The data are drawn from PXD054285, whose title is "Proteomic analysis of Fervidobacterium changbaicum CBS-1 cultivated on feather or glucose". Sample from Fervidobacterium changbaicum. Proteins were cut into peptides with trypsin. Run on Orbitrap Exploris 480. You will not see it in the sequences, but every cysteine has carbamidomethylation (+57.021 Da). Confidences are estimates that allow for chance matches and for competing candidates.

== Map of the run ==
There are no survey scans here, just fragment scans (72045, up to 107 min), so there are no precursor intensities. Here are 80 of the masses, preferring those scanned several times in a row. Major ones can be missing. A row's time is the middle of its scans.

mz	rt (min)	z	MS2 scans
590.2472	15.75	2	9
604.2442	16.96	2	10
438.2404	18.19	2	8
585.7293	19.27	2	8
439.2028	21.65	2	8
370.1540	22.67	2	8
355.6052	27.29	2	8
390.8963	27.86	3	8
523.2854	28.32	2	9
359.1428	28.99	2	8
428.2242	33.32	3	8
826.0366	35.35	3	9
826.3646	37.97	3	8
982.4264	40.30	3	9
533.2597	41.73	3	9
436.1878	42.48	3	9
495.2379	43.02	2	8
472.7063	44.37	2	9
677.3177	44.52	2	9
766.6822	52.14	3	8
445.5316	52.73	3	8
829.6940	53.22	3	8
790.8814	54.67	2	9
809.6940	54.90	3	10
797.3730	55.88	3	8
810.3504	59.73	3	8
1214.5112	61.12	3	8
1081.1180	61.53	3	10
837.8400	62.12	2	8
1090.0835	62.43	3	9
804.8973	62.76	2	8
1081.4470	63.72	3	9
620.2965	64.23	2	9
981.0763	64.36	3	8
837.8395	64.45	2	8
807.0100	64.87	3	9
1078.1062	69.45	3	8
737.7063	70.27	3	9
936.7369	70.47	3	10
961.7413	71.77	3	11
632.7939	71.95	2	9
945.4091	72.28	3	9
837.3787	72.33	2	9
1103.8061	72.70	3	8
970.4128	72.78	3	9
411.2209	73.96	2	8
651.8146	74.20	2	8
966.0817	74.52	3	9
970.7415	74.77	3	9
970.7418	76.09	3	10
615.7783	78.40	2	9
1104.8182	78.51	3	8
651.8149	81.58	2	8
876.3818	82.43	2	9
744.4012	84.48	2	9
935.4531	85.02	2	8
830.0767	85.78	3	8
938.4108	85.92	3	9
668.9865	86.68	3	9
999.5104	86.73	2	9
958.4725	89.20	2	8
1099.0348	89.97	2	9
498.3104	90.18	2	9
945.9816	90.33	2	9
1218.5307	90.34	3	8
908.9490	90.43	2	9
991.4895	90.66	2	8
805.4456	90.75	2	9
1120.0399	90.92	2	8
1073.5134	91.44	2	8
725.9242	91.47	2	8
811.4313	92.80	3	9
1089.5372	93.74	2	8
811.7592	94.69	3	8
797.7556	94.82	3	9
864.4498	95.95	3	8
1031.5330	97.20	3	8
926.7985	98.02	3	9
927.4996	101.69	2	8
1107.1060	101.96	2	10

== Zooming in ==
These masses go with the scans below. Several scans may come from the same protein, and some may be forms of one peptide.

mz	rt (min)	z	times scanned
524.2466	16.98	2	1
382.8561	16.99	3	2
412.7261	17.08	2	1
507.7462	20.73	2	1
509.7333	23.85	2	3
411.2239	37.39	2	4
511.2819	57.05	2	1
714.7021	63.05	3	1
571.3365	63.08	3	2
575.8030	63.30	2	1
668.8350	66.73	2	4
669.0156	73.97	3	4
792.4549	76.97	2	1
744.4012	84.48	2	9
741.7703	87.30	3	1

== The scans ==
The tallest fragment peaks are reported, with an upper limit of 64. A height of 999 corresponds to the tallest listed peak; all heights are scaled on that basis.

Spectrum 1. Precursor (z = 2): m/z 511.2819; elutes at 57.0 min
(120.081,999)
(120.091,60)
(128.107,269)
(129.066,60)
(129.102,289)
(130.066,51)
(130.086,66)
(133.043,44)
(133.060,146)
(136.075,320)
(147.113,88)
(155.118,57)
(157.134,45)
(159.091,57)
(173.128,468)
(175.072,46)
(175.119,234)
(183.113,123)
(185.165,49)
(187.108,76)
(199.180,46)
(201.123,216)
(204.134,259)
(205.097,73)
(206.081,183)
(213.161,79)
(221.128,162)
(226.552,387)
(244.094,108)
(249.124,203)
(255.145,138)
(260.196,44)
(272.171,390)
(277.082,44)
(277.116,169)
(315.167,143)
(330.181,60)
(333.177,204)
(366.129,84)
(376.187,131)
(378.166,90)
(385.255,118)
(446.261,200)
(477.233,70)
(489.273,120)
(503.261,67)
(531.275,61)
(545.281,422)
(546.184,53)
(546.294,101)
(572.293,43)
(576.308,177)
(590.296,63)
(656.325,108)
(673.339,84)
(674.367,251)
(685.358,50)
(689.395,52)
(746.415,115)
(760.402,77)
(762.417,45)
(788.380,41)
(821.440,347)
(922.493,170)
Putative IDs:
- VTFEVIEGK (0.99)
Protein: Ornithine carbamoyltransferase (argF, A0ABX5QQI8)
Assignments:
ion	m/z
Imm-F	120.081
y1-H2O	129.102
y1-NH3	130.086
y1	147.113
a2	173.128
b2-H2O	183.113
internal VI-CO	185.165
y2-NH3	187.108
b2	201.123
y2	204.134
internal VI	213.161
internal TF-CO	221.128
internal TF	249.124
internal FE	277.116
y3-H2O	315.167
b3-H2O	330.181
y3	333.177
internal FEV	376.187
internal TFE	378.166
y4	446.261
b4	477.233
internal FEVI	489.273
b5	576.308
y6	674.367
b6	689.395
y7	821.440
y8	922.493

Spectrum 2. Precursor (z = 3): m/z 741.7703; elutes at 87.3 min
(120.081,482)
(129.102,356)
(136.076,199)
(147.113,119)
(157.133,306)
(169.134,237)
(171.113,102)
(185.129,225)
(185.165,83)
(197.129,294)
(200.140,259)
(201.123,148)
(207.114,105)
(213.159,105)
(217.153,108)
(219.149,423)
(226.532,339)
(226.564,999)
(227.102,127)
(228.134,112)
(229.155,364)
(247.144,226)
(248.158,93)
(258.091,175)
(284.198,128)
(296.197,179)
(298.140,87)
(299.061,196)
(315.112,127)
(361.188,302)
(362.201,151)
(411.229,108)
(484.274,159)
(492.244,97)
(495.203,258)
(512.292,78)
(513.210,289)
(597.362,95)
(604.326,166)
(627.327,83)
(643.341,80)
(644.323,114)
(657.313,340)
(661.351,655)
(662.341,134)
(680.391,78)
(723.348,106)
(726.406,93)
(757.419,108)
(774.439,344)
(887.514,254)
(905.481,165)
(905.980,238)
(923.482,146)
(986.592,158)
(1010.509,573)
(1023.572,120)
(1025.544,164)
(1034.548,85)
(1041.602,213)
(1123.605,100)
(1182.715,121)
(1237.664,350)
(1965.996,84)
Putative IDs:
- ALVLDKVSNTPVVLLGIENTK (0.99)
Protein: Bifunctional nuclease family protein (CBS1_04085, A0ABX5QRA6)
Assignments:
ion	m/z
y1-H2O	129.102
y1	147.113
a2	157.133
b2	185.129
y2	248.158
b3	284.198
internal PVV	296.197
y3	362.201
b10-H2O++	512.292
y5	604.326
y6-H2O	643.341
y6-NH3	644.323
y6	661.351
y7-NH3	757.419
y7	774.439
y8	887.514
y9	986.592
b10-H2O	1023.572
b10	1041.602
y11	1182.715

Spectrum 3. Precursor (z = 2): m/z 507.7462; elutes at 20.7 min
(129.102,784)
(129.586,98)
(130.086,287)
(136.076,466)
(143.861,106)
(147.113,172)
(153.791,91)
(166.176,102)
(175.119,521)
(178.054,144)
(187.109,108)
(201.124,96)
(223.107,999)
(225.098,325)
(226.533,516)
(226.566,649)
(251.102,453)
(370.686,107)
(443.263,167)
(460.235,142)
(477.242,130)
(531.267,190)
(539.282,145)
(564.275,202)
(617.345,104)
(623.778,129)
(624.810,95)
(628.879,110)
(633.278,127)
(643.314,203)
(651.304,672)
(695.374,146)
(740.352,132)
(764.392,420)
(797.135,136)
Putative IDs:
- SYLSSGSTGR (0.99)
Protein: FAD-binding oxidoreductase (CBS1_01665, A0ABX5QR44)
Assignments:
ion	m/z
Imm-Y	136.076
y1	175.119
internal LS	201.124
a2	223.107
b2	251.102
y5	477.242
y6	564.275
y7	651.304
y8	764.392

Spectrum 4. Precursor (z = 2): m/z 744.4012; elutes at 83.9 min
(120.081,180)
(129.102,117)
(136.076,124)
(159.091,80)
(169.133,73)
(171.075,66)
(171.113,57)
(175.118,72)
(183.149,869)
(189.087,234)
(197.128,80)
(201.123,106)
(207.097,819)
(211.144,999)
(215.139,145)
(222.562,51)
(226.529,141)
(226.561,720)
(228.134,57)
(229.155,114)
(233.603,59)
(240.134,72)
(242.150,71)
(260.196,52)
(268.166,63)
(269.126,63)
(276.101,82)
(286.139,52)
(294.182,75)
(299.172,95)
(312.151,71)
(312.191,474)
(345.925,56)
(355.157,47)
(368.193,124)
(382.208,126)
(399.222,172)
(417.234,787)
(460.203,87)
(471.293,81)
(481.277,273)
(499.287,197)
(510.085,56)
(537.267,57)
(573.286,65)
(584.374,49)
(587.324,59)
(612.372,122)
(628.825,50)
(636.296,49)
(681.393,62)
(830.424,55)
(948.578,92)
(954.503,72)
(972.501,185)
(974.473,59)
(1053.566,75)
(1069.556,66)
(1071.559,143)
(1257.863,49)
Putative IDs: unidentified

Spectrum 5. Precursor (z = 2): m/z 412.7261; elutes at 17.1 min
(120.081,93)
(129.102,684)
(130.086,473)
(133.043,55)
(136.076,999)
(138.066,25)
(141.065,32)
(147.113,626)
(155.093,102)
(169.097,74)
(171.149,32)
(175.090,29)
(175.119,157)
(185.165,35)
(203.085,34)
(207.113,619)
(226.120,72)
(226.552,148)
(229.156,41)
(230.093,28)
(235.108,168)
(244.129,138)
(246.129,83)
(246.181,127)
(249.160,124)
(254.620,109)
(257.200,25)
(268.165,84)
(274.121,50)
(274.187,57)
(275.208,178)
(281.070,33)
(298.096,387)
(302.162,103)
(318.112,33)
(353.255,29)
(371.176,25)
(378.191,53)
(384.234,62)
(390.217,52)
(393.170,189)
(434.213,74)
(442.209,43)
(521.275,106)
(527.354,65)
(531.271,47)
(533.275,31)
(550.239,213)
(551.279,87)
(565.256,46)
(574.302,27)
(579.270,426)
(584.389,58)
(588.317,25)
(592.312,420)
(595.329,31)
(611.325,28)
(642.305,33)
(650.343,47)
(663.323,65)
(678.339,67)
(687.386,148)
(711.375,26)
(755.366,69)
Putative IDs:
- HCLPAVK (0.95)
Protein: Ornithine carbamoyltransferase (argF, A0ABX5QQI8)
Assignments:
ion	m/z
y1-H2O	129.102
y1-NH3	130.086
Imm-C(cam)	133.043
y1	147.113
y2-NH3	229.156
y2	246.181
b4++	254.620
internal PAV	268.165
b2	298.096
internal CLP	371.176
b3-H2O	393.170
internal CLPA	442.209
y5	527.354
a5	551.279
b5	579.270
a6	650.343
b6	678.339
y6	687.386

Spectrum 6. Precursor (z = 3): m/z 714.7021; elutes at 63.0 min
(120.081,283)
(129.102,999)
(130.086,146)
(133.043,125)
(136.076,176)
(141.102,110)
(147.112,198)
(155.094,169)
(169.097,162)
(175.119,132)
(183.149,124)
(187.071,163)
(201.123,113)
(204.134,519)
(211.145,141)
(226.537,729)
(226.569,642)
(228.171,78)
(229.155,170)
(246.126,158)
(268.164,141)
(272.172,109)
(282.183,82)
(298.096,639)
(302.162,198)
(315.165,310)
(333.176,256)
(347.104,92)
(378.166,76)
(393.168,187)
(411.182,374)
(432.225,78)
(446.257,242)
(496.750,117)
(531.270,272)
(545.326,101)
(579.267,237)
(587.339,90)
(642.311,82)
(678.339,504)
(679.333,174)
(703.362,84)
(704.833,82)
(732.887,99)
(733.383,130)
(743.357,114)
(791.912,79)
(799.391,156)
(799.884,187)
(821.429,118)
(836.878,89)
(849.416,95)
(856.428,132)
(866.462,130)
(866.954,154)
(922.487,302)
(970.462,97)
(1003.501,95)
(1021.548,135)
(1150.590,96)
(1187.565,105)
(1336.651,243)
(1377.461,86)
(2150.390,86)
Against scan 1, this peptide measures about 1120.54 Da heavier. Recurring here: scan 1's y1, y2, y3, y4, y7 and y8.
Putative IDs:
- HCLPAVKGEEVTFEVIEGK (0.99)
Protein: Ornithine carbamoyltransferase (argF, A0ABX5QQI8)
Assignments:
ion	m/z
Imm-F	120.081
y1-H2O	129.102
y1-NH3	130.086
Imm-C(cam)	133.043
internal PA-CO	141.102
y1	147.112
internal PA	169.097
internal LP-CO	183.149
internal GE	187.071
internal VT	201.123
y2	204.134
internal LP	211.145
internal VK	228.171
internal PAV	268.164
internal LPA	282.183
b2	298.096
y3-H2O	315.165
y3	333.176
internal TFE	378.166
b3-H2O	393.168
b3	411.182
b8++	432.225
y4	446.257
b9++	496.750
y5	545.326
b5	579.267
b6	678.339
y13++	732.887
y13++ iso1	733.383
b14++	799.391
y7	821.429
y16++	866.462
y8	922.487
y9	1021.548
y10	1150.590
y12	1336.651

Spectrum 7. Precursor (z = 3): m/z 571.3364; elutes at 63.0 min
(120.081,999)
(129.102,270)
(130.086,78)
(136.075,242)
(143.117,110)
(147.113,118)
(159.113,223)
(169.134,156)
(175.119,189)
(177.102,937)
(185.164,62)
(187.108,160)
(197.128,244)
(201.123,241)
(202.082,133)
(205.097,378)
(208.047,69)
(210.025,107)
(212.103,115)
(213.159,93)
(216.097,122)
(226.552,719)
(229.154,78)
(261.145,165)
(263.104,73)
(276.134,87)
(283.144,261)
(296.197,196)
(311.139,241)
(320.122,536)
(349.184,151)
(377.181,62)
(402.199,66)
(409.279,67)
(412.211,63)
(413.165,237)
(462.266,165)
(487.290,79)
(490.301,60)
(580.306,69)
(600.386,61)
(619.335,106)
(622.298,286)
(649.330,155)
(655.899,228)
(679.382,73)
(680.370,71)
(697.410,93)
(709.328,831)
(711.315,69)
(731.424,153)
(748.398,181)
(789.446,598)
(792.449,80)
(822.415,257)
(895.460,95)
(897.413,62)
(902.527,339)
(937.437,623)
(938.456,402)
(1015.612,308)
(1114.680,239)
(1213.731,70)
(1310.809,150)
Putative IDs:
- VSNTPVVLLGIENTKK (0.99)
Protein: Bifunctional nuclease family protein (CBS1_04085, A0ABX5QRA6)
Assignments:
ion	m/z
y1-H2O	129.102
y1-NH3	130.086
y1	147.113
a2	159.113
b2	187.108
b3-H2O	283.144
internal PVV	296.197
b4	402.199
internal PVVL	409.279
y4	490.301
b6-H2O	580.306
y5	619.335
y12++	655.899
b7-H2O	679.382
b7-NH3	680.370
y7	789.446
b8-H2O	792.449
y8	902.527
y9	1015.612
y10	1114.680
y11	1213.731
y12	1310.809

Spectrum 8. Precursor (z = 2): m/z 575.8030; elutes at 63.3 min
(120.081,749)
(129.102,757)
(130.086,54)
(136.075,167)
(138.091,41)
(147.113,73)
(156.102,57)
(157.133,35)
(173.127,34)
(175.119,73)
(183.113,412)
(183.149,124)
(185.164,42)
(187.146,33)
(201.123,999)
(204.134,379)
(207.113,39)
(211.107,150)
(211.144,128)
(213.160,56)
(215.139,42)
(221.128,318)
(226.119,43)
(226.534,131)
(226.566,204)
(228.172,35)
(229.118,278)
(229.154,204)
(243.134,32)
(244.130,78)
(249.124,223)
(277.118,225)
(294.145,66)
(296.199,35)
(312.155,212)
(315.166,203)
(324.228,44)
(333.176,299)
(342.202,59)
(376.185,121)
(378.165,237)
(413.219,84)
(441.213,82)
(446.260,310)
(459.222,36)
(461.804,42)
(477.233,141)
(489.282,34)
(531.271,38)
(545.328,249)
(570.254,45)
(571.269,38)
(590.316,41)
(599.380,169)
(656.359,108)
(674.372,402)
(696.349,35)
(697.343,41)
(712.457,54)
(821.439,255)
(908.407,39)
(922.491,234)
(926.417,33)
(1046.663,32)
Relative to scan 1, the neutral mass is about 129.04 Da heavier. Shared peaks include scan 1's y1, y2, y3, y4, y6, y7 and y8.
Putative IDs:
- EVTFEVIEGK (0.99)
Protein: Ornithine carbamoyltransferase (argF, A0ABX5QQI8)
Assignments:
ion	m/z
Imm-F	120.081
y1-H2O	129.102
y1-NH3	130.086
y1	147.113
internal VI-CO	185.164
a2	201.123
y2	204.134
b2-H2O	211.107
internal VI	213.160
internal IE-CO	215.139
internal TF-CO	221.128
b2	229.118
internal IE	243.134
internal TF	249.124
internal FE	277.118
b3-H2O	312.155
y3-H2O	315.166
y3	333.176
internal EVI	342.202
internal FEV	376.185
internal TFE	378.165
y4	446.260
b4-H2O	459.222
b4	477.233
y5	545.328
y6-H2O	656.359
y6	674.372
y7	821.439
y8	922.491

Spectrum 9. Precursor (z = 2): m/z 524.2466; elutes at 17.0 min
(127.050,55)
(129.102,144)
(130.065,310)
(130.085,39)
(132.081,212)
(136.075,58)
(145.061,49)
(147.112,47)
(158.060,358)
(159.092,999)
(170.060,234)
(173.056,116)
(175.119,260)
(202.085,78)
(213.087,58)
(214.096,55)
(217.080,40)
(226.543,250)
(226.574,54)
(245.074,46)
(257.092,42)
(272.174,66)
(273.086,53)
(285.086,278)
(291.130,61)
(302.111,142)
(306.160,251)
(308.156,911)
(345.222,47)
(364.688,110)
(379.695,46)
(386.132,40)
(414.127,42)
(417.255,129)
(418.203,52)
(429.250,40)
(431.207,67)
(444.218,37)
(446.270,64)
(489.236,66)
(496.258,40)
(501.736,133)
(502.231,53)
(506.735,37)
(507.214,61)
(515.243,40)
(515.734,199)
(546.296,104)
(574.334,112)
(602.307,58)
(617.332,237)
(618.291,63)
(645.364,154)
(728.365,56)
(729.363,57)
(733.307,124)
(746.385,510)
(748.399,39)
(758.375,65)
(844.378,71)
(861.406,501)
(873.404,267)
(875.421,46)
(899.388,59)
Putative IDs:
- WDEAENRK (0.99)
Protein: Ornithine carbamoyltransferase (argF, A0ABX5QQI8)
Assignments:
ion	m/z
y1-H2O	129.102
y1-NH3	130.085
y1	147.112
Imm-W	159.092
b2	302.111
y6-H2O++	364.688
y3	417.255
y7++	431.207
precursor-H2O++	515.243
precursor-NH3++	515.734
y4	546.296
y5	617.332
y6-H2O	728.365
y6-NH3	729.363
y6	746.385
y7-NH3	844.378
y7	861.406

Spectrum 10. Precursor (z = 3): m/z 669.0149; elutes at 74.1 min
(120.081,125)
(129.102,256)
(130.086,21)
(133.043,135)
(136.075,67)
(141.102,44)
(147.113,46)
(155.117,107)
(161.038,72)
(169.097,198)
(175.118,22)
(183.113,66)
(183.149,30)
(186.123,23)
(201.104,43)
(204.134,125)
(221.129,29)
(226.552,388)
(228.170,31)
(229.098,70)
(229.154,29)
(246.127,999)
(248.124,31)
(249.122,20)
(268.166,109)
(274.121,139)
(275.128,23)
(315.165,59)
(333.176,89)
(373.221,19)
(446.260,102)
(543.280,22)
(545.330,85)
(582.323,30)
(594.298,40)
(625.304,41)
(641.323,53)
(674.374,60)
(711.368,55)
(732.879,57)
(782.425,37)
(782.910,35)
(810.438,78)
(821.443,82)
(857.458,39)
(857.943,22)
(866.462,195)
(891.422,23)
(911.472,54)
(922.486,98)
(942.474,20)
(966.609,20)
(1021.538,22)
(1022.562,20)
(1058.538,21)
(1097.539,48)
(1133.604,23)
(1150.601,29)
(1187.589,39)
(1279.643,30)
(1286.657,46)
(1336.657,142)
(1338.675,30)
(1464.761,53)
Relative to scan 6, this peptide measures about 137.06 Da lighter. Recurring here: that scan's y4, y5, y7, y8, y10, y12, y13++ and y16++. Moved by the same mass: scan 6's b3 to 274.121 (b2 here).
Putative IDs:
- CLPAVKGEEVTFEVIEGK (0.99)
Protein: Ornithine carbamoyltransferase (argF, A0ABX5QQI8)
Assignments:
ion	m/z
Imm-F	120.081
y1-H2O	129.102
y1-NH3	130.086
a1	133.043
internal PA-CO	141.102
y1	147.113
internal PA	169.097
y2-H2O	186.123
y2	204.134
internal TF-CO	221.129
internal VK	228.170
a2	246.127
internal TF	249.122
internal PAV	268.166
b2	274.121
y3-H2O	315.165
y3	333.176
y4	446.260
y5	545.330
internal PAVKGE	582.323
y6	674.374
y13++	732.879
y14++	782.425
y7	821.443
y16-H2O++	857.458
y16-NH3++	857.943
y16++	866.462
y8	922.486
y10	1150.601
y11	1279.643
y12	1336.657
y13	1464.761

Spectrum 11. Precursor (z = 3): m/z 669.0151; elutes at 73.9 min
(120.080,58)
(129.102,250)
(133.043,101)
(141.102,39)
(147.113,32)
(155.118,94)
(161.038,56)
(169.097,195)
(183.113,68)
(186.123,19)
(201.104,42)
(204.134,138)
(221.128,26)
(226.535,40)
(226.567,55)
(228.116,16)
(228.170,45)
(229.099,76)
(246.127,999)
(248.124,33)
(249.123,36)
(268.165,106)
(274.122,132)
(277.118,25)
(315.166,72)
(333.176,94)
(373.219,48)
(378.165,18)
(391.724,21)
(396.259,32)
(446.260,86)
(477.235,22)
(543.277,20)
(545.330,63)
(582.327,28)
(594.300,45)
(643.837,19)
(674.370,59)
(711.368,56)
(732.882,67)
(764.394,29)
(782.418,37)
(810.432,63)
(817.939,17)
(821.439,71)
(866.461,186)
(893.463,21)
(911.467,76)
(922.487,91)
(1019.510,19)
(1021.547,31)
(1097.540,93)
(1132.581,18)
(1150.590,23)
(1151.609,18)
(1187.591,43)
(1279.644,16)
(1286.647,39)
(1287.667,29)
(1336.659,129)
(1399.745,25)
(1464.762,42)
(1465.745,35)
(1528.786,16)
Same precursor as scan 10 and at about the same time. Recurring here: that scan's y8, y10, y11, y12, y13, y13++, y14++ and y16++.
Putative IDs:
- CLPAVKGEEVTFEVIEGK (0.99)
Protein: Ornithine carbamoyltransferase (argF, A0ABX5QQI8)
Assignments:
ion	m/z
Imm-F	120.080
y1-H2O	129.102
a1	133.043
internal PA-CO	141.102
y1	147.113
internal PA	169.097
y2-H2O	186.123
y2	204.134
internal TF-CO	221.128
internal VK	228.170
a2	246.127
internal TF	249.123
internal PAV	268.165
b2	274.122
internal FE	277.118
y3-H2O	315.166
y3	333.176
internal TFE	378.165
internal PAVK	396.259
y4	446.260
internal EVTF	477.235
y5	545.330
internal PAVKGE	582.327
y6	674.370
y13++	732.882
y14++	782.418
y15++	817.939
y7	821.439
y16++	866.461
y8	922.487
y9	1021.547
y10-H2O	1132.581
y10	1150.590
y11	1279.644
y12	1336.659
y13	1464.762

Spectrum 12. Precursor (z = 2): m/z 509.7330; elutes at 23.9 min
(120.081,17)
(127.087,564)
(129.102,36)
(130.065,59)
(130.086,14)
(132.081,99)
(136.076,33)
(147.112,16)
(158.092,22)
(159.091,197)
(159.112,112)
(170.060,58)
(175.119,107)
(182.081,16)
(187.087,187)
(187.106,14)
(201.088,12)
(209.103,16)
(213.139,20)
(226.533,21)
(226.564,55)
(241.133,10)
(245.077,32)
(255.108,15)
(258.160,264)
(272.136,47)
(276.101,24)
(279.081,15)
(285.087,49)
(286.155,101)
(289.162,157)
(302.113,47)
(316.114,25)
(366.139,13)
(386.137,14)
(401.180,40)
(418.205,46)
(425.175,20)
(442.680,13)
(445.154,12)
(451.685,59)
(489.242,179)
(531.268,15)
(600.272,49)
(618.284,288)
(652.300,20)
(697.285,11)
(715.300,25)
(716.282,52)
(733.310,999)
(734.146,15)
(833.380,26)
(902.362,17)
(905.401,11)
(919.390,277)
Putative IDs:
- VWDEAENR (0.99)
Protein: Ornithine carbamoyltransferase (argF, A0ABX5QQI8)
Assignments:
ion	m/z
y1-NH3	158.092
Imm-W	159.091
y1	175.119
internal EA	201.088
internal DE	245.077
a2	258.160
y2-NH3	272.136
b2	286.155
y2	289.162
internal WD	302.113
internal DEA	316.114
b3	401.180
y3	418.205
internal DEAE	445.154
y7-NH3++	451.685
y4	489.242
y5-H2O	600.272
y5	618.284
y6-H2O	715.300
y6-NH3	716.282
y6	733.310
y7-NH3	902.362
y7	919.390

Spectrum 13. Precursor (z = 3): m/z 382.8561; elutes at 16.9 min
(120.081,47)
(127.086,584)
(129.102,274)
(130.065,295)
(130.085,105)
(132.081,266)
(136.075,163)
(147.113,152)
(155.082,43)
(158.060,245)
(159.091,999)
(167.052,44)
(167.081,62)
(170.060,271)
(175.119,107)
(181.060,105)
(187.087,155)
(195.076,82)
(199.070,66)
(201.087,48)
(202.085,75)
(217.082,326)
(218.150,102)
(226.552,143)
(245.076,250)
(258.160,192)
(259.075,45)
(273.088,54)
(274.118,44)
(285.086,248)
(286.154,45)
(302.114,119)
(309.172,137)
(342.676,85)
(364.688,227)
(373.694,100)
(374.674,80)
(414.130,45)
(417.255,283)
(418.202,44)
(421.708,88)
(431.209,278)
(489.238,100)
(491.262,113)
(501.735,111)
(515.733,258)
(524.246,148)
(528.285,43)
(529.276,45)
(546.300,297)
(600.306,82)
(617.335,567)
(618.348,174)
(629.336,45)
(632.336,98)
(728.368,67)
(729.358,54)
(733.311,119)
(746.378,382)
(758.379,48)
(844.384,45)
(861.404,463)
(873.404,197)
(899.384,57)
Compared with scan 9, the neutral mass is about 99.07 Da heavier. Recurring here: scan 9's y1, y3, y4, y5, y6, y7 and y7++.
Putative IDs:
- VWDEAENRK (0.99)
Protein: Ornithine carbamoyltransferase (argF, A0ABX5QQI8)
Assignments:
ion	m/z
y1-H2O	129.102
y1-NH3	130.085
y1	147.113
Imm-W	159.091
internal EA	201.087
internal DE-CO	217.082
internal DE	245.076
a2	258.160
internal WD-CO	274.118
b2	286.154
internal WD	302.114
y5++	309.172
y6-H2O++	364.688
y6++	373.694
y3	417.255
y7++	431.209
y8-NH3++	515.733
y8++	524.246
y4-H2O	528.285
y4-NH3	529.276
y4	546.300
y5-NH3	600.306
y5	617.335
y6-H2O	728.368
y6-NH3	729.358
y6	746.378
y7-NH3	844.384
y7	861.404

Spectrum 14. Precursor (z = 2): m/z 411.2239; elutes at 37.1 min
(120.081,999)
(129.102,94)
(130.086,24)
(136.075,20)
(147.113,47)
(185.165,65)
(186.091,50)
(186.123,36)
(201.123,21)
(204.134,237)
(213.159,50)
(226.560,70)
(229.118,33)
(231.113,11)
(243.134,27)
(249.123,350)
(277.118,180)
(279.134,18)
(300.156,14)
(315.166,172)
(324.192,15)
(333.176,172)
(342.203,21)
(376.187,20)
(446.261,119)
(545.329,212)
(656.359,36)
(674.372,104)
Compared with scan 1, this peptide measures about 200.12 Da lighter. The peaks in common include scan 1's y1, y2, y3, y4 and y6. Moved by the same mass: that scan's b4 to 277.118 (b2 here), b5 to 376.187 (b3 here).
Putative IDs:
- FEVIEGK (0.99)
Protein: Ornithine carbamoyltransferase (argF, A0ABX5QQI8)
Assignments:
ion	m/z
Imm-F	120.081
y1-H2O	129.102
y1-NH3	130.086
y1	147.113
internal VI-CO	185.165
y2-H2O	186.123
internal EV-CO	201.123
y2	204.134
internal VI	213.159
internal EV	229.118
internal IE	243.134
a2	249.123
b2	277.118
internal IEG	300.156
y3-H2O	315.166
internal EVI-H2O	324.192
y3	333.176
internal EVI	342.203
b3	376.187
y4	446.261
y5	545.329
y6-H2O	656.359
y6	674.372

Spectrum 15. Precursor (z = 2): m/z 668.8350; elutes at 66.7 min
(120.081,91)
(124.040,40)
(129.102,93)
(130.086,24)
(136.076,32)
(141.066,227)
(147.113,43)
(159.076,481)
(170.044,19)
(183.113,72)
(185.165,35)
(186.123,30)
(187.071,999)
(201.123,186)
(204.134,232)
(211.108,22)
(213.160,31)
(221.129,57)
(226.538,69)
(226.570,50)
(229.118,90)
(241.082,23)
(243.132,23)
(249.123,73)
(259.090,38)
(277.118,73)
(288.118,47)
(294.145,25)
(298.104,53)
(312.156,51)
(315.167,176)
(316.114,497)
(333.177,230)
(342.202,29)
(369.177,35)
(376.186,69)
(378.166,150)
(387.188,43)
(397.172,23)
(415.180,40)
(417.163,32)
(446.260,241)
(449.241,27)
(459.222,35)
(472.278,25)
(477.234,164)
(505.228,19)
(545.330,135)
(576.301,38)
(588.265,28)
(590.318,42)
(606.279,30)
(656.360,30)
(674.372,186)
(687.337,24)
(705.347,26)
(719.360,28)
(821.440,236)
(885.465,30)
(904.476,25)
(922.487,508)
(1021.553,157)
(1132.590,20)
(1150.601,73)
Relative to scan 8, this peptide measures about 186.06 Da heavier. The peaks in common include that scan's y1, y2, y3, y4, y5, y6, y7 and y8. Moved by the same mass: that scan's b2 to 415.180 (b4 here).
Putative IDs:
- GEEVTFEVIEGK (0.99)
Protein: Ornithine carbamoyltransferase (argF, A0ABX5QQI8)
Assignments:
ion	m/z
Imm-F	120.081
y1-H2O	129.102
y1-NH3	130.086
y1	147.113
a2	159.076
internal VT-H2O	183.113
internal VI-CO	185.165
y2-H2O	186.123
b2	187.071
internal VT	201.123
y2	204.134
internal EV-H2O	211.108
internal VI	213.160
internal TF-CO	221.129
internal EV	229.118
internal EE-H2O	241.082
internal IE	243.132
internal TF	249.123
internal EE	259.090
internal FE	277.118
a3	288.118
b3-H2O	298.104
y3-H2O	315.167
b3	316.114
y3	333.177
internal EVI	342.202
internal FEV	376.186
internal TFE	378.166
a4	387.188
b4-H2O	397.172
b4	415.180
y4	446.260
internal EVTF	477.234
y5	545.330
y6-H2O	656.360
y6	674.372
y7	821.440
y8-H2O	904.476
y8	922.487
y9	1021.553
y10-H2O	1132.590
y10	1150.601

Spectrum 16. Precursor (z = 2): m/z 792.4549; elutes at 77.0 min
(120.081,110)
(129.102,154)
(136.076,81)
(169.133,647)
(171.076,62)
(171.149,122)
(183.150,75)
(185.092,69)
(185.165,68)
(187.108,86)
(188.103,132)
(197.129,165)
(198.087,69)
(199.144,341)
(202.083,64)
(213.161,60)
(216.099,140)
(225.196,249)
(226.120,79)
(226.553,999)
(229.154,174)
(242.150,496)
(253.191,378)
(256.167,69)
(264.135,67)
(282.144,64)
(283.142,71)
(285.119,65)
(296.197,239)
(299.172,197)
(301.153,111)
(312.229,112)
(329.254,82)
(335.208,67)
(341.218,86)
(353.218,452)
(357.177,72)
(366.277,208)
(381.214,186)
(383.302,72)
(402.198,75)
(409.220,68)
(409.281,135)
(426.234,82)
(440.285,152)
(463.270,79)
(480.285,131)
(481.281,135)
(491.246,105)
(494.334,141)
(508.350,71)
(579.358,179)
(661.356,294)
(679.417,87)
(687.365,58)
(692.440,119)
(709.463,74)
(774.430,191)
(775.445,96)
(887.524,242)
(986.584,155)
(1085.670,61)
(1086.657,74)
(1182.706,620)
Compared with scan 7, the neutral mass is about 128.09 Da lighter. Recurring here: that scan's b2 and b4. Moved by the same mass: scan 7's y5 to 491.246 (y4 here), y7 to 661.356 (y6 here), y8 to 774.430 (y7 here), y9 to 887.524 (y8 here), y10 to 986.584 (y9 here).
Putative IDs:
- VSNTPVVLLGIENTK (0.99)
Protein: Bifunctional nuclease family protein (CBS1_04085, A0ABX5QRA6)
Assignments:
ion	m/z
y1-H2O	129.102
b2	187.108
b3-H2O	283.142
b3	301.153
b4	402.198
y4	491.246
y6	661.356
y7	774.430
y8	887.524
y9	986.584
y10	1085.670
y11	1182.706

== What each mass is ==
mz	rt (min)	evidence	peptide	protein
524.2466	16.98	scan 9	WDEAENRK	argF
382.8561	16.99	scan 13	VWDEAENRK	argF
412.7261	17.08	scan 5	HCLPAVK	argF
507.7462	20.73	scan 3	SYLSSGSTGR	FAD-binding oxidoreductase (A0ABX5QR44)
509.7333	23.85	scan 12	VWDEAENR	argF
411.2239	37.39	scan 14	FEVIEGK	argF
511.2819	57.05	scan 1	VTFEVIEGK	argF
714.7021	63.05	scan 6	HCLPAVKGEEVTFEVIEGK	argF
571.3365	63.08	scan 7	VSNTPVVLLGIENTKK	Bifunctional nuclease family protein (A0ABX5QRA6)
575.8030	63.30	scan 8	EVTFEVIEGK	argF
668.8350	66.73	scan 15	GEEVTFEVIEGK	argF
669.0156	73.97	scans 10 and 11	CLPAVKGEEVTFEVIEGK	argF
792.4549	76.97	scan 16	VSNTPVVLLGIENTK	Bifunctional nuclease family protein (A0ABX5QRA6)
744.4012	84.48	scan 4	unknown	-
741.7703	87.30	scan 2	ALVLDKVSNTPVVLLGIENTK	Bifunctional nuclease family protein (A0ABX5QRA6)

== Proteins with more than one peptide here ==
- Scans 1, 5, 6, 8, 9, 10, 11, 12, 13, 14 and 15: 10 peptides of Ornithine carbamoyltransferase (argF, A0ABX5QQI8). These scans cover residues 271-289 and 293-301 of its 313 residues.
- Scans 2, 7 and 16: 3 peptides of Bifunctional nuclease family protein (CBS1_04085, A0ABX5QRA6). These scans cover residues 8-29 of its 205 residues.